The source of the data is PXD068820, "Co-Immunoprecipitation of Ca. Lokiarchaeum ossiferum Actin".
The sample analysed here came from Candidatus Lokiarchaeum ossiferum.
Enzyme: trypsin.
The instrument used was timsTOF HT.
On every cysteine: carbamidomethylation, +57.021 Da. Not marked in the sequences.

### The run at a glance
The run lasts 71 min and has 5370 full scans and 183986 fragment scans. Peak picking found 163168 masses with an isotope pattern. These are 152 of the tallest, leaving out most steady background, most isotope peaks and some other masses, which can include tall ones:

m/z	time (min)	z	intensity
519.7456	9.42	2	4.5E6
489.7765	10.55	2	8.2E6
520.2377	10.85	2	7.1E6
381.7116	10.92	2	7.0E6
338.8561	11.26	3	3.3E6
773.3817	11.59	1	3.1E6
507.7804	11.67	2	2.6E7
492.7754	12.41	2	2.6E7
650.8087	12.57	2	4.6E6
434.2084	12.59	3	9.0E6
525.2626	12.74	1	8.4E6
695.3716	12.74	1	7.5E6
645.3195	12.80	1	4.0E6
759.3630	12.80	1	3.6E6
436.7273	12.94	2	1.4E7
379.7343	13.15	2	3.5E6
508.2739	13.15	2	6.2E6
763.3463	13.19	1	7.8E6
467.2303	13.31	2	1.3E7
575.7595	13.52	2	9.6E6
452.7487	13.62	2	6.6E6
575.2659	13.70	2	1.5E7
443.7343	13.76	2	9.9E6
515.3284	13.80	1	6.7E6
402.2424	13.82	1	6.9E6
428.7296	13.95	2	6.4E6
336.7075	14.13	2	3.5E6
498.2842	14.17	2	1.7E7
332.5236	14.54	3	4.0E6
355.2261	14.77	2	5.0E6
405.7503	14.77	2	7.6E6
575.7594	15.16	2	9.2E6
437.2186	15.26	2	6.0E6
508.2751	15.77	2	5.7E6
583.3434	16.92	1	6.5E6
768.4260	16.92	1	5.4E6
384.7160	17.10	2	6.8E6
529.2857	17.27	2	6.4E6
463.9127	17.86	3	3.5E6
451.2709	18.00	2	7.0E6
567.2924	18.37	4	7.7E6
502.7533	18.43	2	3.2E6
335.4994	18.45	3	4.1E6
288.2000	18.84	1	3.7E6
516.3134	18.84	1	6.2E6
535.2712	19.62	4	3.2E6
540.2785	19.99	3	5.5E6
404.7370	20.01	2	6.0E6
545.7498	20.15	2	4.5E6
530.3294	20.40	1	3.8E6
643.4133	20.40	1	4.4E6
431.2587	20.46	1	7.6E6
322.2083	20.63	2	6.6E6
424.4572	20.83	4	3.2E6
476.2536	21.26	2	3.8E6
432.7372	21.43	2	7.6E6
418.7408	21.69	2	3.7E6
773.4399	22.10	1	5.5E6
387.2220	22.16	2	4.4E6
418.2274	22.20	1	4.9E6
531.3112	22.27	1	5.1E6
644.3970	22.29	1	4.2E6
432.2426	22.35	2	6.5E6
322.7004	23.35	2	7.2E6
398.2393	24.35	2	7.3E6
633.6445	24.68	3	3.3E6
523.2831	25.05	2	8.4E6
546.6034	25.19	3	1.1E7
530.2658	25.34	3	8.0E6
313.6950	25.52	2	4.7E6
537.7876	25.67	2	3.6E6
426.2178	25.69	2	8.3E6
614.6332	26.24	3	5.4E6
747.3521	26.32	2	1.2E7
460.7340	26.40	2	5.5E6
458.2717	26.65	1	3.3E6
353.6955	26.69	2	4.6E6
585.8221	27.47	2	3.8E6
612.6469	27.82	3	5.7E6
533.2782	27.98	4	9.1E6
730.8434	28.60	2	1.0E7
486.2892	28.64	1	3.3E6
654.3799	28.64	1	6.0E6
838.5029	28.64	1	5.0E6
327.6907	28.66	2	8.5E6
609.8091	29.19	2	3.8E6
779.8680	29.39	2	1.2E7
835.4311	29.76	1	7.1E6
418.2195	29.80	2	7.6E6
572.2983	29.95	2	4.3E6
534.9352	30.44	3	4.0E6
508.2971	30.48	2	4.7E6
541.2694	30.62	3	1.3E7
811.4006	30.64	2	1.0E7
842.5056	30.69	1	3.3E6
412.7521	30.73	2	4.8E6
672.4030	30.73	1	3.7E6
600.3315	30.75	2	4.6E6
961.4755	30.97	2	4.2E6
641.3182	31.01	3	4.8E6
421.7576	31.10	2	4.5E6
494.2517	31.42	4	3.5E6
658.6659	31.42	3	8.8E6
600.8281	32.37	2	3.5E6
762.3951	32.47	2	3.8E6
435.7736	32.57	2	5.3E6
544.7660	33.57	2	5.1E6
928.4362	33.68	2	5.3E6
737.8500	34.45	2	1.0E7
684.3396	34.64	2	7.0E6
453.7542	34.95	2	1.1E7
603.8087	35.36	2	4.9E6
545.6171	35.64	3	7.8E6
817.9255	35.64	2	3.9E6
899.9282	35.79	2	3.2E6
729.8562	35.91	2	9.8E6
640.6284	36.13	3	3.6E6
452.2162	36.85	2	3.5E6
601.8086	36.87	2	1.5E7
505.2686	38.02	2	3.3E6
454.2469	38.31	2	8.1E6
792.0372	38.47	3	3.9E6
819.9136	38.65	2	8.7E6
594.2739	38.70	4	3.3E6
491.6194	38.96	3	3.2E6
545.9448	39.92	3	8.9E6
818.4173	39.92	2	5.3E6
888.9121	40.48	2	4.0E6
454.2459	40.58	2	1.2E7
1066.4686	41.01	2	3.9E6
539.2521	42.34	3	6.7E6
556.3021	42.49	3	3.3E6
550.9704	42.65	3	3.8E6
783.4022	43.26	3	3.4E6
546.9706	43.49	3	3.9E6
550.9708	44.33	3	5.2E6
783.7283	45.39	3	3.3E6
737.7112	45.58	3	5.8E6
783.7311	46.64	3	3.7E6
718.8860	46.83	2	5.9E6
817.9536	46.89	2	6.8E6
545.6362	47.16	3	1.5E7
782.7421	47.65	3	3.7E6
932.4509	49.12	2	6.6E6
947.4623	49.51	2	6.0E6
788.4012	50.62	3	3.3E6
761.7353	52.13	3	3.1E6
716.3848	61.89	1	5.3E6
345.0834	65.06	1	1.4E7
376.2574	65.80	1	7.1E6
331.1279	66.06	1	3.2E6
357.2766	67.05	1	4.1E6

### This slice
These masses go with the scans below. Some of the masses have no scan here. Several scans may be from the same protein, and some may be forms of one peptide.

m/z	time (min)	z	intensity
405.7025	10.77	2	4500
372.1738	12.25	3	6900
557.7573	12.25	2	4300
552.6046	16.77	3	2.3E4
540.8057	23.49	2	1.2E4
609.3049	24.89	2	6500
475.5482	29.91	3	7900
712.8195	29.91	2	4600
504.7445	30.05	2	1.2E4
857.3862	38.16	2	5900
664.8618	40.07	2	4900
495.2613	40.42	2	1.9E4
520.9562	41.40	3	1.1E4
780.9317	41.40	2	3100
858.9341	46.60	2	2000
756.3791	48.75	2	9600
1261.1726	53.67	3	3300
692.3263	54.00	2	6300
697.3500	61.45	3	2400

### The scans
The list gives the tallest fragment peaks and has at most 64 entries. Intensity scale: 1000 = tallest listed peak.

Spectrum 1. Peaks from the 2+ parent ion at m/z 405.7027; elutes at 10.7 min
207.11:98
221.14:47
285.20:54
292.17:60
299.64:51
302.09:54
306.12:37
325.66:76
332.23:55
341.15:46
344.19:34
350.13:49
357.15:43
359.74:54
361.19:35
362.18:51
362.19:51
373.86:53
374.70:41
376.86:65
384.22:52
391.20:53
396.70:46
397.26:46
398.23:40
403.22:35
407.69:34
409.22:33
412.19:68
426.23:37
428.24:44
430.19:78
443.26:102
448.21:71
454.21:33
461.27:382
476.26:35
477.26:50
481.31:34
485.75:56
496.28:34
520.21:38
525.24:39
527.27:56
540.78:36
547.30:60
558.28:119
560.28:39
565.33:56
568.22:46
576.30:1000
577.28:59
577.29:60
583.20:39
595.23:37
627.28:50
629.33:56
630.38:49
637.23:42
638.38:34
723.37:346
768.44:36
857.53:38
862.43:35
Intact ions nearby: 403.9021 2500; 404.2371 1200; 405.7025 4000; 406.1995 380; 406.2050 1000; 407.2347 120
Hits:
  SFDEGKK: 0.95
From: Chromosome partition protein Smc (NEF87_002997, A0ABY6HT64)
Annotated peaks: 576.30 y5, 461.27 y4, 723.37 y6, 558.28 y5-H2O, 443.26 y4-H2O, 430.19 internal DEGK, 332.23 y3, 362.19 y6²⁺, 350.13 b3, 396.70 precursor-H2O²⁺

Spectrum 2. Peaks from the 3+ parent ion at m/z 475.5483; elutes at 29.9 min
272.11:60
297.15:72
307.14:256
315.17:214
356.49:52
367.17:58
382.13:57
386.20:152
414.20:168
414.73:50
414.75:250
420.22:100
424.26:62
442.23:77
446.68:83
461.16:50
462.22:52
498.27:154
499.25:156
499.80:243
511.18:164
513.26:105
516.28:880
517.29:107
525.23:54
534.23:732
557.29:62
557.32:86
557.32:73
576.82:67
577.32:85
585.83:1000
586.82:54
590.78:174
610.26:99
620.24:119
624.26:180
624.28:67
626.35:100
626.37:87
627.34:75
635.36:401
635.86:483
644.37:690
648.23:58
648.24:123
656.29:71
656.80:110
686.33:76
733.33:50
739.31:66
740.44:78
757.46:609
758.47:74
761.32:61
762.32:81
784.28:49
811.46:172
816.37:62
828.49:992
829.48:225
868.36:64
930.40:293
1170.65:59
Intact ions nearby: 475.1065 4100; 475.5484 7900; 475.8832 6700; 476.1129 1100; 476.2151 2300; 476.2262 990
Hits:
  [Acetyl]-AMLHDEEHICK: 0.99
From: CTCHY-type domain-containing protein (NEF87_002487, A0ABY6HRR0)
Annotated peaks: 534.23 y8²⁺, 930.40 y7, 307.14 y2, 590.78 y9²⁺, 656.80 y10²⁺ 13C, 420.22 y3, 610.26 b5, 686.33 y5, 656.29 y10²⁺, 739.31 b6, 868.36 b7, 557.29 y4, 525.23 y8-H2O²⁺, 356.49 y8³⁺

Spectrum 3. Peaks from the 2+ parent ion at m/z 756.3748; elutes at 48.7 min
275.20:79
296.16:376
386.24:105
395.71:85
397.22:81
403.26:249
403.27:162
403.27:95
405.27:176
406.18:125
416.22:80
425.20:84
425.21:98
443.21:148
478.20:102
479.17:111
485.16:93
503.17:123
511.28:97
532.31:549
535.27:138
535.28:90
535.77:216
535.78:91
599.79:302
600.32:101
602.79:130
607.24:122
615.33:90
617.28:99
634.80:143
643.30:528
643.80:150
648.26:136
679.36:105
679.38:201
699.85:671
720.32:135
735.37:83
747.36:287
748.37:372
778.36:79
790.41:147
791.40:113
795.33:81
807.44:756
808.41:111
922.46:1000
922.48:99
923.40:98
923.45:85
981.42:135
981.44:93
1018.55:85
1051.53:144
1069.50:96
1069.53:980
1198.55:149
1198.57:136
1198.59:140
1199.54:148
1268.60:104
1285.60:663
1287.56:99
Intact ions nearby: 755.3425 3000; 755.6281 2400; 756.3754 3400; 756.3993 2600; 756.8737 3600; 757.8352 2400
Hits:
  [Acetyl]-ALSEFDQFEQKK: 0.99
From: PhoU domain-containing protein (NEF87_002339, A0ABY6HU34)
Annotated peaks: 922.46 y7, 1069.53 y8, 807.44 y6, 699.85 y11²⁺, 1285.60 y10, 532.31 y4, 643.30 y10²⁺, 296.16 b3-H2O, 599.79 y9²⁺, 747.36 precursor-H2O²⁺, 679.38 y5, 403.27 y3, 443.21 b4, 790.41 y6-NH3, 535.27 y8²⁺, 1198.57 y9, 479.17 internal SEFD, 386.24 y3-NH3, 425.21 b4-H2O, 395.71 y6-NH3²⁺

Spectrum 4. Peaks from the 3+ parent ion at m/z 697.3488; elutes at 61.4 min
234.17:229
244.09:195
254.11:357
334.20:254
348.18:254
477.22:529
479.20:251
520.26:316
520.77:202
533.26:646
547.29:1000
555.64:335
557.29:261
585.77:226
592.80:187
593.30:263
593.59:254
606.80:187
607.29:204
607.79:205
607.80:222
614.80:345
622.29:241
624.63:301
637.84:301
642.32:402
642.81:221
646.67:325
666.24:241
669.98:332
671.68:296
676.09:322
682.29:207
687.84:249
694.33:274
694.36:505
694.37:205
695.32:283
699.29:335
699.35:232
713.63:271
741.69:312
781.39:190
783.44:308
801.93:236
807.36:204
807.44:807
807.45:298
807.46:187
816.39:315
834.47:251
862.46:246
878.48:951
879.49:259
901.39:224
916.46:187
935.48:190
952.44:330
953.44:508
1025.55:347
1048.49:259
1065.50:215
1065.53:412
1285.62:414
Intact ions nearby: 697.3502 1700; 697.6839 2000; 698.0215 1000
Hits:
  MQEGHVQAALFAIFPAMTK: 0.90
From: Membrane dipeptidase (NEF87_000274, A0ABY6HKE1)
Annotated peaks: 547.29 y5, 878.48 y8, 807.44 y7, 533.26 b10²⁺, 694.36 y6, 642.32 b12²⁺, 1025.55 y9, 952.44 b9, 1048.49 b10-NH3, 1065.50 b10, 682.29 b6, 606.80 b11²⁺

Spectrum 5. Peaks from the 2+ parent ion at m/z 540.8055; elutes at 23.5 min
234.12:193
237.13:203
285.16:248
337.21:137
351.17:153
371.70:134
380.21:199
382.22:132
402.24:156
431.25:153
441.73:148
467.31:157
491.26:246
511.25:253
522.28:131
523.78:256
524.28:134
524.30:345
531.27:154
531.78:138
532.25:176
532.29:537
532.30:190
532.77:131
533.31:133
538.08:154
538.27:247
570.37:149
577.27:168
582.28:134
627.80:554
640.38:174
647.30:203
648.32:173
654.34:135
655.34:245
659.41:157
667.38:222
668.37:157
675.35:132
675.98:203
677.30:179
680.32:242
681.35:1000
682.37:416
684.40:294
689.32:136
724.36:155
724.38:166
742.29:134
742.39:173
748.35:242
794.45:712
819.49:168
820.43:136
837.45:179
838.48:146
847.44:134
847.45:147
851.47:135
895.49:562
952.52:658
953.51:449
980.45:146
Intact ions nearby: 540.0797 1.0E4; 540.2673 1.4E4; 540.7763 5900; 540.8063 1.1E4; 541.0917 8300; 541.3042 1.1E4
Hits:
  KGTIGINYSK: 0.99
From: Membrane dipeptidase (NEF87_000274, A0ABY6HKE1)
Annotated peaks: 681.35 y6, 794.45 y7, 952.52 y9, 895.49 y8, 532.29 precursor-NH3²⁺, 684.40 b7, 511.25 y4, 285.16 internal GIN, 667.38 b7-NH3, 570.37 b6, 847.45 b8

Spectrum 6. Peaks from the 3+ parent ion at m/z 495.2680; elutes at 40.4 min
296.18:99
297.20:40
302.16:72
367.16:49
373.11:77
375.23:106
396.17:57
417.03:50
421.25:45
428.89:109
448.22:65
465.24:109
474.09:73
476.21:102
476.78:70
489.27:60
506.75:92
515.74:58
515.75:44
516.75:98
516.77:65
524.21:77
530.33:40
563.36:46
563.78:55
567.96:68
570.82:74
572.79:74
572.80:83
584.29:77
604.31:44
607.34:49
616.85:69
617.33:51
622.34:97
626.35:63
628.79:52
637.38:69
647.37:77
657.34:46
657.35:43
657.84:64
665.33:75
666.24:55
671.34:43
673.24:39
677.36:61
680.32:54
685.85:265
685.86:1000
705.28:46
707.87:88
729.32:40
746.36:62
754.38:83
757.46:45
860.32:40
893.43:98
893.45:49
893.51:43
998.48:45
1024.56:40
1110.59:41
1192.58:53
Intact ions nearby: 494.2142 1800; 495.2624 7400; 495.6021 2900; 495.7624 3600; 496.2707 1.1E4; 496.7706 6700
Hits:
  IGAVLHFEGAGGIDK: 0.99
From: Membrane dipeptidase (NEF87_000274, A0ABY6HKE1)
Annotated peaks: 685.86 y14²⁺, 375.23 y3, 893.43 y9, 506.75 y10-H2O²⁺, 746.36 y8, 489.27 y5, 563.78 y11-NH3²⁺, 617.33 y7, 515.75 y10²⁺, 657.35 y13²⁺

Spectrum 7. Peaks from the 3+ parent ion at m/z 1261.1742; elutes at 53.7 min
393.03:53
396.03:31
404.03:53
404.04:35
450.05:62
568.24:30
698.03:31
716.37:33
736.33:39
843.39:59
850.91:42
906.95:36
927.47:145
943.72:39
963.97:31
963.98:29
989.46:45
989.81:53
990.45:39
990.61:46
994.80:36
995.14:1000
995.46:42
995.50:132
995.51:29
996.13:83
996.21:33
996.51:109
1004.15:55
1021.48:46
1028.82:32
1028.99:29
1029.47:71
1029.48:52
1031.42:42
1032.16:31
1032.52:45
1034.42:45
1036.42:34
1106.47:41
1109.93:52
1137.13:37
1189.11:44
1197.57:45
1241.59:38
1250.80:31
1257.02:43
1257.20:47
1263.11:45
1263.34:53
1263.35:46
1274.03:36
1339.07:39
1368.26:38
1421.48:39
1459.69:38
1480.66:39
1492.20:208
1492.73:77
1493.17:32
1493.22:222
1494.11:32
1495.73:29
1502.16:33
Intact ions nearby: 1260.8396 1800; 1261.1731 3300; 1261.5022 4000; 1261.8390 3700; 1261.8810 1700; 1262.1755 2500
Hits: unknown

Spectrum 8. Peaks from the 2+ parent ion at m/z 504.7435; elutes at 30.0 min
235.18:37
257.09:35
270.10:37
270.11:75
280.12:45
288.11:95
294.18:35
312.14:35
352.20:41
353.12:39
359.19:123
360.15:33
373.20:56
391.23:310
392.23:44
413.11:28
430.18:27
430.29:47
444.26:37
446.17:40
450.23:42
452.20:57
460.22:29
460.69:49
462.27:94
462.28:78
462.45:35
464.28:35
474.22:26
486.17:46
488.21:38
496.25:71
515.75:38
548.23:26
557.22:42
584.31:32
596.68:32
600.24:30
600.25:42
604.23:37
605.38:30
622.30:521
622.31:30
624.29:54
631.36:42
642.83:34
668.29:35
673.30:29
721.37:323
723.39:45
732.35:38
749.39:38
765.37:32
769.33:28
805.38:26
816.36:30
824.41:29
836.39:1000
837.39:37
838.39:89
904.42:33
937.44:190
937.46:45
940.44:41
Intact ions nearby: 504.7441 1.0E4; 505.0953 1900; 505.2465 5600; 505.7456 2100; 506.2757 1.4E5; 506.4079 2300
Hits:
  ATDVCAPFK: 0.99
From: CTCHY-type domain-containing protein (NEF87_002487, A0ABY6HRR0)
Annotated peaks: 836.39 y7, 622.30 y5, 721.37 y6, 391.23 y3, 937.44 y8, 288.11 b3, 462.28 y4, 270.11 b3-H2O, 446.17 internal DVCA, 444.26 y4-H2O, 294.18 y2, 600.24 b6-H2O, 460.22 y8-H2O²⁺

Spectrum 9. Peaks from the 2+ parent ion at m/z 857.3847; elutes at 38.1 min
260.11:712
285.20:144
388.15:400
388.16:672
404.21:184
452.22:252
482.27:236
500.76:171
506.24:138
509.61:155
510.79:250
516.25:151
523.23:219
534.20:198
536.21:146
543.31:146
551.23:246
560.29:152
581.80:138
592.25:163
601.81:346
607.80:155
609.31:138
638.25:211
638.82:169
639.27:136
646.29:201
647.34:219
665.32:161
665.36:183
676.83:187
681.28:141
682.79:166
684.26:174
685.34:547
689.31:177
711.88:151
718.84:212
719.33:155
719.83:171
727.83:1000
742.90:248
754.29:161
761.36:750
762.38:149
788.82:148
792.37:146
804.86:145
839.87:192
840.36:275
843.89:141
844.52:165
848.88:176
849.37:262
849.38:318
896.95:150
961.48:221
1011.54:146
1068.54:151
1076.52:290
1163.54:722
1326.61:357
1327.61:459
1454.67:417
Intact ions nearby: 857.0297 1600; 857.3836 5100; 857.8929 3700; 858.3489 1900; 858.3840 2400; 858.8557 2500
Hits:
  MQQYSDSLDELEQK: 0.99
From: Chromosome partition protein Smc (NEF87_002997, A0ABY6HT64)
Annotated peaks: 727.83 y12²⁺, 761.36 y6, 1163.54 y10, 260.11 b2, 388.16 b3, 1327.61 y11 13C, 1454.67 y12, 1326.61 y11, 849.38 precursor-NH3²⁺ 13C, 1076.52 y9, 551.23 b4, 961.48 y8, 523.23 a4, 718.84 y12-H2O²⁺, 638.25 b5, 534.20 b4-NH3, 404.21 y3, 848.88 precursor-NH3²⁺, 719.33 y12-NH3²⁺

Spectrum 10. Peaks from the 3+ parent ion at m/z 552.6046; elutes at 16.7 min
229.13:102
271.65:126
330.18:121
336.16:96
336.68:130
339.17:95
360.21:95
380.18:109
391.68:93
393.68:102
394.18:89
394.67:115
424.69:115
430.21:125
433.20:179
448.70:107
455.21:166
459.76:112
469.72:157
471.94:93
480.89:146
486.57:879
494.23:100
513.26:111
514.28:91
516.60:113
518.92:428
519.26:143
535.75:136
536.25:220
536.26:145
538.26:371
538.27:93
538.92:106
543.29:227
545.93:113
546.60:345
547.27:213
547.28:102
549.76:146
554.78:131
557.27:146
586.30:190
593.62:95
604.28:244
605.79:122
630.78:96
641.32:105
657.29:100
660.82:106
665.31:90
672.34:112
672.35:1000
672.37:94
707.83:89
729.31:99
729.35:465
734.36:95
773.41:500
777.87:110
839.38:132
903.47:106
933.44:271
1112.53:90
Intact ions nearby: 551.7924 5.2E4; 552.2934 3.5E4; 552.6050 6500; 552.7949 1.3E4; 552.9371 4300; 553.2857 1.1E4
Hits:
  TPHIHHCTPVEEAK: 0.99
From: CTCHY-type domain-containing protein (NEF87_002487, A0ABY6HRR0)
Annotated peaks: 672.35 y6, 486.57 y12³⁺, 773.41 y7, 729.35 y12²⁺, 518.92 y13³⁺, 546.60 precursor-H2O³⁺, 933.44 y8, 604.28 y10²⁺, 586.30 b5, 433.20 b7-H2O²⁺, 455.21 internal PVEE, 536.26 y9²⁺ 13C, 535.75 y9²⁺, 336.68 y6²⁺, 777.87 y13²⁺, 660.82 y11²⁺

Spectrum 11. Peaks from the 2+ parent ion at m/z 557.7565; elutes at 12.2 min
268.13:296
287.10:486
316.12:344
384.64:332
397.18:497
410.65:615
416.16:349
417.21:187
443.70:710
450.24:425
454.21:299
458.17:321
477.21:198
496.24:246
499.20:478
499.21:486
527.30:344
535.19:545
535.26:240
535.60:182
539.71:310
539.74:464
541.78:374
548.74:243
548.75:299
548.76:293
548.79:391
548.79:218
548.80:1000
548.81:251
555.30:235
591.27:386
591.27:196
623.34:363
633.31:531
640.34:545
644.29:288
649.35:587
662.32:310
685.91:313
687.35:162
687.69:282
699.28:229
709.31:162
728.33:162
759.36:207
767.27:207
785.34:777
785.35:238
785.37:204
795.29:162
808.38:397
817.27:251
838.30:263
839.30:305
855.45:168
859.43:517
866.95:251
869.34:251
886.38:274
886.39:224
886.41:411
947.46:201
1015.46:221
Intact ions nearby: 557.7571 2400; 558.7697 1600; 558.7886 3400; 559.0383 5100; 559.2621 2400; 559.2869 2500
Hits:
  VETGHHFCK: 0.90
From: CTCHY-type domain-containing protein (NEF87_002487, A0ABY6HRR0)
Annotated peaks: 443.70 y7²⁺, 499.21 y8-H2O²⁺, 808.38 b7, 454.21 y3, 548.75 precursor-H2O²⁺, 785.35 y6, 886.39 y7, 1015.46 y8, 591.27 y4, 728.33 y5

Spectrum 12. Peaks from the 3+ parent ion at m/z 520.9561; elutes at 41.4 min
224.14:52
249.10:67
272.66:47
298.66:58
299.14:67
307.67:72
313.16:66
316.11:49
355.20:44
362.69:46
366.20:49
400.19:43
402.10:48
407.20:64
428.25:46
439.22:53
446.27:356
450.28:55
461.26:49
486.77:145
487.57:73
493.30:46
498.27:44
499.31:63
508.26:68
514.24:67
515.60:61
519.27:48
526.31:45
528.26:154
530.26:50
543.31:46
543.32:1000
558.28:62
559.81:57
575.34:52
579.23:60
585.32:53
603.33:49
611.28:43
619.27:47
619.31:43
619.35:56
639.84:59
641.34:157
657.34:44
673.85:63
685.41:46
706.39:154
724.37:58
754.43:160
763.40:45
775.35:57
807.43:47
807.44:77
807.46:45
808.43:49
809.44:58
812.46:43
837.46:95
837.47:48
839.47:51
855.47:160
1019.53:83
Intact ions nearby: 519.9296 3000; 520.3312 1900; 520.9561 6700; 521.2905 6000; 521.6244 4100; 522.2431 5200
Hits:
  YVHQILTYPTLGR: 0.99
From: PhoU domain-containing protein (NEF87_002339, A0ABY6HU34)
Annotated peaks: 543.32 y5, 446.27 y4, 754.43 b6, 855.47 b7, 641.34 b5, 706.39 y6, 528.26 b4, 837.46 b7-H2O, 807.44 y7

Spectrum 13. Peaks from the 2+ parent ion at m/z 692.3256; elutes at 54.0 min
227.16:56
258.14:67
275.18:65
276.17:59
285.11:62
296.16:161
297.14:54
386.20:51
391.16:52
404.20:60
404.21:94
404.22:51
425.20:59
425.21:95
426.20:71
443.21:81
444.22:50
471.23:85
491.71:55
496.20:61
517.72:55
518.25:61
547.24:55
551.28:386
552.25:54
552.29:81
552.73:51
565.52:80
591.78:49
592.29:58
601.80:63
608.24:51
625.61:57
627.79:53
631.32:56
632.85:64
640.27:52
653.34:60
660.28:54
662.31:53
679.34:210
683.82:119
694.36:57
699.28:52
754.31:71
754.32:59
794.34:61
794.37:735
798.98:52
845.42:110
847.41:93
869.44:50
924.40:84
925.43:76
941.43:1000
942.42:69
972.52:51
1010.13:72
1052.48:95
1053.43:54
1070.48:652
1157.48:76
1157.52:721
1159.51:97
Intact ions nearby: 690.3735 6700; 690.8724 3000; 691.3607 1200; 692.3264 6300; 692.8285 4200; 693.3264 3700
Compared with scan 3, the neutral mass is about 128.10 Da lighter. Shared peaks include scan 3's b4. Moved by the same mass: scan 3's y4 to 404.21 (y3 here), y5 to 551.28 (y4 here), y6 to 679.34 (y5 here), y7 to 794.37 (y6 here), y8 to 941.43 (y7 here).
Hits:
  [Acetyl]-ALSEFDQFEQK: 0.99
From: PhoU domain-containing protein (NEF87_002339, A0ABY6HU34)
Annotated peaks: 941.43 y7, 794.37 y6, 1157.52 y9, 1070.48 y8, 551.28 y4, 679.34 y5, 296.16 b3-H2O, 683.82 precursor-NH3²⁺, 1052.48 y8-H2O, 404.21 y3, 471.23 y7²⁺, 924.40 y7-NH3, 443.21 b4, 258.14 y2-NH3, 425.20 b4-H2O, 662.31 y5-NH3, 391.16 internal FDQ, 386.20 y3-H2O

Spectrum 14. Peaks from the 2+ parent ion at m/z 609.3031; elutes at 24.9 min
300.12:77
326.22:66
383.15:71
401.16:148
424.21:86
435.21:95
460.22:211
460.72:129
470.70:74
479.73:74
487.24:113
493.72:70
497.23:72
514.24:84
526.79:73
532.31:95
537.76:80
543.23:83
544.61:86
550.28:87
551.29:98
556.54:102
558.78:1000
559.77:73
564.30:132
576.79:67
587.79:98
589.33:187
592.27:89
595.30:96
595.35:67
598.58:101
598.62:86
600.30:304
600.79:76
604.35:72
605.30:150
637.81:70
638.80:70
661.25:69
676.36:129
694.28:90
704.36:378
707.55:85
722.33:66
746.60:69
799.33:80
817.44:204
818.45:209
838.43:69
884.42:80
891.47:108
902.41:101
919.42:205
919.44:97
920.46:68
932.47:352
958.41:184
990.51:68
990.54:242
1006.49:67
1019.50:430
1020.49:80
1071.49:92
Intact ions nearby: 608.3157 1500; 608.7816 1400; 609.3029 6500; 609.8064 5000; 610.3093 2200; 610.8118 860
Hits:
  TPSDLDSNQLK: 0.99
From: Chromosome partition protein Smc (NEF87_002997, A0ABY6HT64)
Annotated peaks: 558.78 y10²⁺, 1019.50 y9, 704.36 y6, 932.47 y8, 600.30 precursor-H2O²⁺, 818.45 y7 13C, 817.44 y7, 589.33 y5, 958.41 b9, 401.16 b4, 1071.49 b10, 514.24 b5, 300.12 internal PSD, 600.79 precursor-NH3²⁺

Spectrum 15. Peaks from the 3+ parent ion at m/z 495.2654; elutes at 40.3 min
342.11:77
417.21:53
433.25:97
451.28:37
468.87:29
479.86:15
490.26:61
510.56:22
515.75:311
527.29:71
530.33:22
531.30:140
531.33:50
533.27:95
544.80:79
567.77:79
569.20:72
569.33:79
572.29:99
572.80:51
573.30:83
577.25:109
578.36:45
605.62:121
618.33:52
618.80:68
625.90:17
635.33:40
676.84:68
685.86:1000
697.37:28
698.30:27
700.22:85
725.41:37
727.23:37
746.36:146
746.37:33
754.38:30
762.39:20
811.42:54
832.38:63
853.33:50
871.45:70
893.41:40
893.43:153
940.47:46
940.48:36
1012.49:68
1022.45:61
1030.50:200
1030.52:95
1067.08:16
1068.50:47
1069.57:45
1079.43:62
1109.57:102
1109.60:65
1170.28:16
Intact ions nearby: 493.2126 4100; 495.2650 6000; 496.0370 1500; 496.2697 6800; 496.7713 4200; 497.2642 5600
Same precursor as scan 6 and at about the same time. Shared peaks include scan 6's y8, y9, y10²⁺ and y14²⁺.
Hits:
  IGAVLHFEGAGGIDK: 0.90
From: Membrane dipeptidase (NEF87_000274, A0ABY6HKE1)
Annotated peaks: 685.86 y14²⁺, 515.75 y10²⁺, 1030.50 y10, 893.43 y9, 1109.57 b12, 572.29 y11²⁺, 676.84 y14-H2O²⁺, 1012.49 y10-H2O, 746.37 y8

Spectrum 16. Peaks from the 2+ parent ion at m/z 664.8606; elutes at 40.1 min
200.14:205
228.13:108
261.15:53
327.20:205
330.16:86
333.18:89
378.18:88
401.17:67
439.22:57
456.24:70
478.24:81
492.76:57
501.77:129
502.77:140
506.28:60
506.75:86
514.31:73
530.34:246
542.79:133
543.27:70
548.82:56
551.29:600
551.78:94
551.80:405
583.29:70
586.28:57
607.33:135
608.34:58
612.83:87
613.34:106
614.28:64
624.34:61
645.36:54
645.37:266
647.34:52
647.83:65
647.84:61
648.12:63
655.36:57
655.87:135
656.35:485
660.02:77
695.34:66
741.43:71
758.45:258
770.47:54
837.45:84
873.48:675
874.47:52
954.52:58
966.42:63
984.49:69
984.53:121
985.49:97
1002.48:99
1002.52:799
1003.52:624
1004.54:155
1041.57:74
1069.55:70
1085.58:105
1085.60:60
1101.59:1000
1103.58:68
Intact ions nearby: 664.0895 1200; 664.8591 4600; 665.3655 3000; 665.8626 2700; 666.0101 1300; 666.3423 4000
Hits:
  NIVEDIDRLNK: 0.99
From: Chromosome partition protein Smc (NEF87_002997, A0ABY6HT64)
Annotated peaks: 1101.59 y9, 1002.52 y8, 873.48 y7, 551.29 y9²⁺, 656.35 precursor-NH3²⁺, 645.37 y5, 758.45 y6, 530.34 y4, 200.14 a2, 327.20 b3, 655.87 precursor-H2O²⁺, 542.79 y9-NH3²⁺, 501.77 y8²⁺, 984.53 y8-H2O, 228.13 b2, 985.49 y8-NH3, 478.24 b8²⁺, 741.43 y6-NH3, 456.24 b4, 583.29 b10-NH3²⁺, 439.22 b4-NH3, 492.76 y8-H2O²⁺, 261.15 y2

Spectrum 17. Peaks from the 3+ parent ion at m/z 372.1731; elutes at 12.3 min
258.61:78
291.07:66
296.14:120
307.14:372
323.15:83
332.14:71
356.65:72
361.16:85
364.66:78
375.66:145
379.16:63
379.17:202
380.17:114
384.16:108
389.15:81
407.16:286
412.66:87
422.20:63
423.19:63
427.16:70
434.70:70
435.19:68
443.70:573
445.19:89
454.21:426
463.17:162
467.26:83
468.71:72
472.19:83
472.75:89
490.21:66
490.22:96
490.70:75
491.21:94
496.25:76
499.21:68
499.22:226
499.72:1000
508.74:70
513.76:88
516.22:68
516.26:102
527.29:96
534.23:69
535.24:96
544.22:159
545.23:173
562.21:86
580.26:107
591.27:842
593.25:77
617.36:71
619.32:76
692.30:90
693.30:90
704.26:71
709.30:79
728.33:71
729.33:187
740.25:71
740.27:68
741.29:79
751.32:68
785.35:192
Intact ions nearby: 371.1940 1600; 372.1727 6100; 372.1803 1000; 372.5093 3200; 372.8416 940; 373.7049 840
Same neutral mass as scan 11, in a different charge state and at about the same time. Shared peaks include that scan's y3, y4, y5, y6 and y7²⁺.
Hits:
  VETGHHFCK: 0.99
From: CTCHY-type domain-containing protein (NEF87_002487, A0ABY6HRR0)
Annotated peaks: 591.27 y4, 443.70 y7²⁺, 454.21 y3, 307.14 y2, 499.22 y8-H2O²⁺, 785.35 y6, 296.14 y4²⁺, 364.66 y5²⁺, 332.14 internal GHH, 728.33 y5, 434.70 y7-H2O²⁺, 435.19 y7-NH3²⁺

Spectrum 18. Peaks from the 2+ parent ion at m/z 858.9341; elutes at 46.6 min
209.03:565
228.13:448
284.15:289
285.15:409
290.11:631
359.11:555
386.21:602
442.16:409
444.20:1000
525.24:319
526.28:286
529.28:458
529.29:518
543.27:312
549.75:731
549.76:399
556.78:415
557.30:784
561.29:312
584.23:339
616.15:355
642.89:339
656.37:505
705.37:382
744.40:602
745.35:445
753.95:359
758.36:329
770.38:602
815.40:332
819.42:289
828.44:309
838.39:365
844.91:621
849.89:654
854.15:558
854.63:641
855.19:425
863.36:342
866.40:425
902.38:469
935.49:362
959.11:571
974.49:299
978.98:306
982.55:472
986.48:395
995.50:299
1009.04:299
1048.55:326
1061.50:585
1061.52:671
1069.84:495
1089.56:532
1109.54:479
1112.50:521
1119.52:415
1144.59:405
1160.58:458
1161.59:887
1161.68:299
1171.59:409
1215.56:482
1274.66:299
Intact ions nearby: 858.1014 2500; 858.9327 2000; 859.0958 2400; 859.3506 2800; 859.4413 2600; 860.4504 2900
Hits:
  NITDIVSEDDINQIK: 0.90
From: Uncharacterized protein (NEF87_004254, A0ABY6HZU2)
Annotated peaks: 444.20 b4, 557.30 b5, 1061.52 y9, 656.37 b6, 1215.56 b11, 1160.58 y10, 974.49 y8

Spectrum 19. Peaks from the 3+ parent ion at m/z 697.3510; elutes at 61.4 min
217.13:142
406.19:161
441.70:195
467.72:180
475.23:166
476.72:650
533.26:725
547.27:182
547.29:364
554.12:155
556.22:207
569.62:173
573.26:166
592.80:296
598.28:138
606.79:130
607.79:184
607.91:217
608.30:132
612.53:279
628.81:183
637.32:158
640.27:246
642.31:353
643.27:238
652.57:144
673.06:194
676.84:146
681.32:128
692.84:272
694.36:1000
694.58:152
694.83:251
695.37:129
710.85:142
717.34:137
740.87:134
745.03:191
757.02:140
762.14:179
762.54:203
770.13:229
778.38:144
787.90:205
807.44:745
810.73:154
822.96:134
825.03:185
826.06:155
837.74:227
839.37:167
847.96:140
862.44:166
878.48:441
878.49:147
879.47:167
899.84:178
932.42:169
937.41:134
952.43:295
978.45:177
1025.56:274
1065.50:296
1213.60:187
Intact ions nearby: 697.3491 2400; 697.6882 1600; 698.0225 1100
Same precursor as scan 4 and at about the same time. The peaks in common include that scan's b10²⁺, b11²⁺, b12²⁺, y5, y6, y7, y8 and y9.
Hits:
  MQEGHVQAALFAIFPAMTK: 0.90
From: Membrane dipeptidase (NEF87_000274, A0ABY6HKE1)
Annotated peaks: 694.36 y6, 807.44 y7, 533.26 b10²⁺, 476.72 b9²⁺, 878.48 y8, 547.29 y5, 642.31 b12²⁺, 1065.50 b10, 952.43 b9, 1025.56 y9, 467.72 b9-H2O²⁺, 598.28 b11-NH3²⁺, 822.96 y15²⁺, 606.79 b11²⁺

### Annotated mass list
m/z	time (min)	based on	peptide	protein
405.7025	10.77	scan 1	SFDEGKK	Chromosome partition protein Smc (A0ABY6HT64)
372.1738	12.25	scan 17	VETGHHFCK	CTCHY-type domain-containing protein (A0ABY6HRR0)
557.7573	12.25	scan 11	VETGHHFCK	CTCHY-type domain-containing protein (A0ABY6HRR0)
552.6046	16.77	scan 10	TPHIHHCTPVEEAK	CTCHY-type domain-containing protein (A0ABY6HRR0)
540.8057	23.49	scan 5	KGTIGINYSK	Membrane dipeptidase (A0ABY6HKE1)
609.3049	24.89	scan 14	TPSDLDSNQLK	Chromosome partition protein Smc (A0ABY6HT64)
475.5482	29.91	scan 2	[Acetyl]-AMLHDEEHICK	CTCHY-type domain-containing protein (A0ABY6HRR0)
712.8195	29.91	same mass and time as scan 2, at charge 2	[Acetyl]-AMLHDEEHICK	CTCHY-type domain-containing protein (A0ABY6HRR0)
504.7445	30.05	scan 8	ATDVCAPFK	CTCHY-type domain-containing protein (A0ABY6HRR0)
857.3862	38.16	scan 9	MQQYSDSLDELEQK	Chromosome partition protein Smc (A0ABY6HT64)
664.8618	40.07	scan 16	NIVEDIDRLNK	Chromosome partition protein Smc (A0ABY6HT64)
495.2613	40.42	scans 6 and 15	IGAVLHFEGAGGIDK	Membrane dipeptidase (A0ABY6HKE1)
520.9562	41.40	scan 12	YVHQILTYPTLGR	PhoU domain-containing protein (A0ABY6HU34)
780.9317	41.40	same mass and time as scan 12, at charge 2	YVHQILTYPTLGR	PhoU domain-containing protein (A0ABY6HU34)
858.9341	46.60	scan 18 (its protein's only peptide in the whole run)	NITDIVSEDDINQIK	Uncharacterized protein (A0ABY6HZU2) (rests on one peptide)
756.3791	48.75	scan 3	[Acetyl]-ALSEFDQFEQKK	PhoU domain-containing protein (A0ABY6HU34)
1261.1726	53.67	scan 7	unknown	-
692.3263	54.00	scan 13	[Acetyl]-ALSEFDQFEQK	PhoU domain-containing protein (A0ABY6HU34)
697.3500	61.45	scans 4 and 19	MQEGHVQAALFAIFPAMTK	Membrane dipeptidase (A0ABY6HKE1)

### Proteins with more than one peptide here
- Scans 1, 9, 14 and 16: 4 peptides of Chromosome partition protein Smc (NEF87_002997, A0ABY6HT64). These scans cover residues 25-35, 62-75 and 92-109 of its 411 residues.
- Scans 2, 8, 10, 11 and 17: 4 peptides of CTCHY-type domain-containing protein (NEF87_002487, A0ABY6HRR0). These scans cover residues 2-12, 18-31, 131-139 and 159-167 of its 170 residues.
- Scans 3, 12 and 13: 3 peptides of PhoU domain-containing protein (NEF87_002339, A0ABY6HU34). These scans cover residues 2-13 and 206-218 of its 356 residues.
- Scans 4, 5, 6, 15 and 19: 3 peptides of Membrane dipeptidase (NEF87_000274, A0ABY6HKE1). These scans cover residues 38-56, 95-109 and 218-227 of its 319 residues.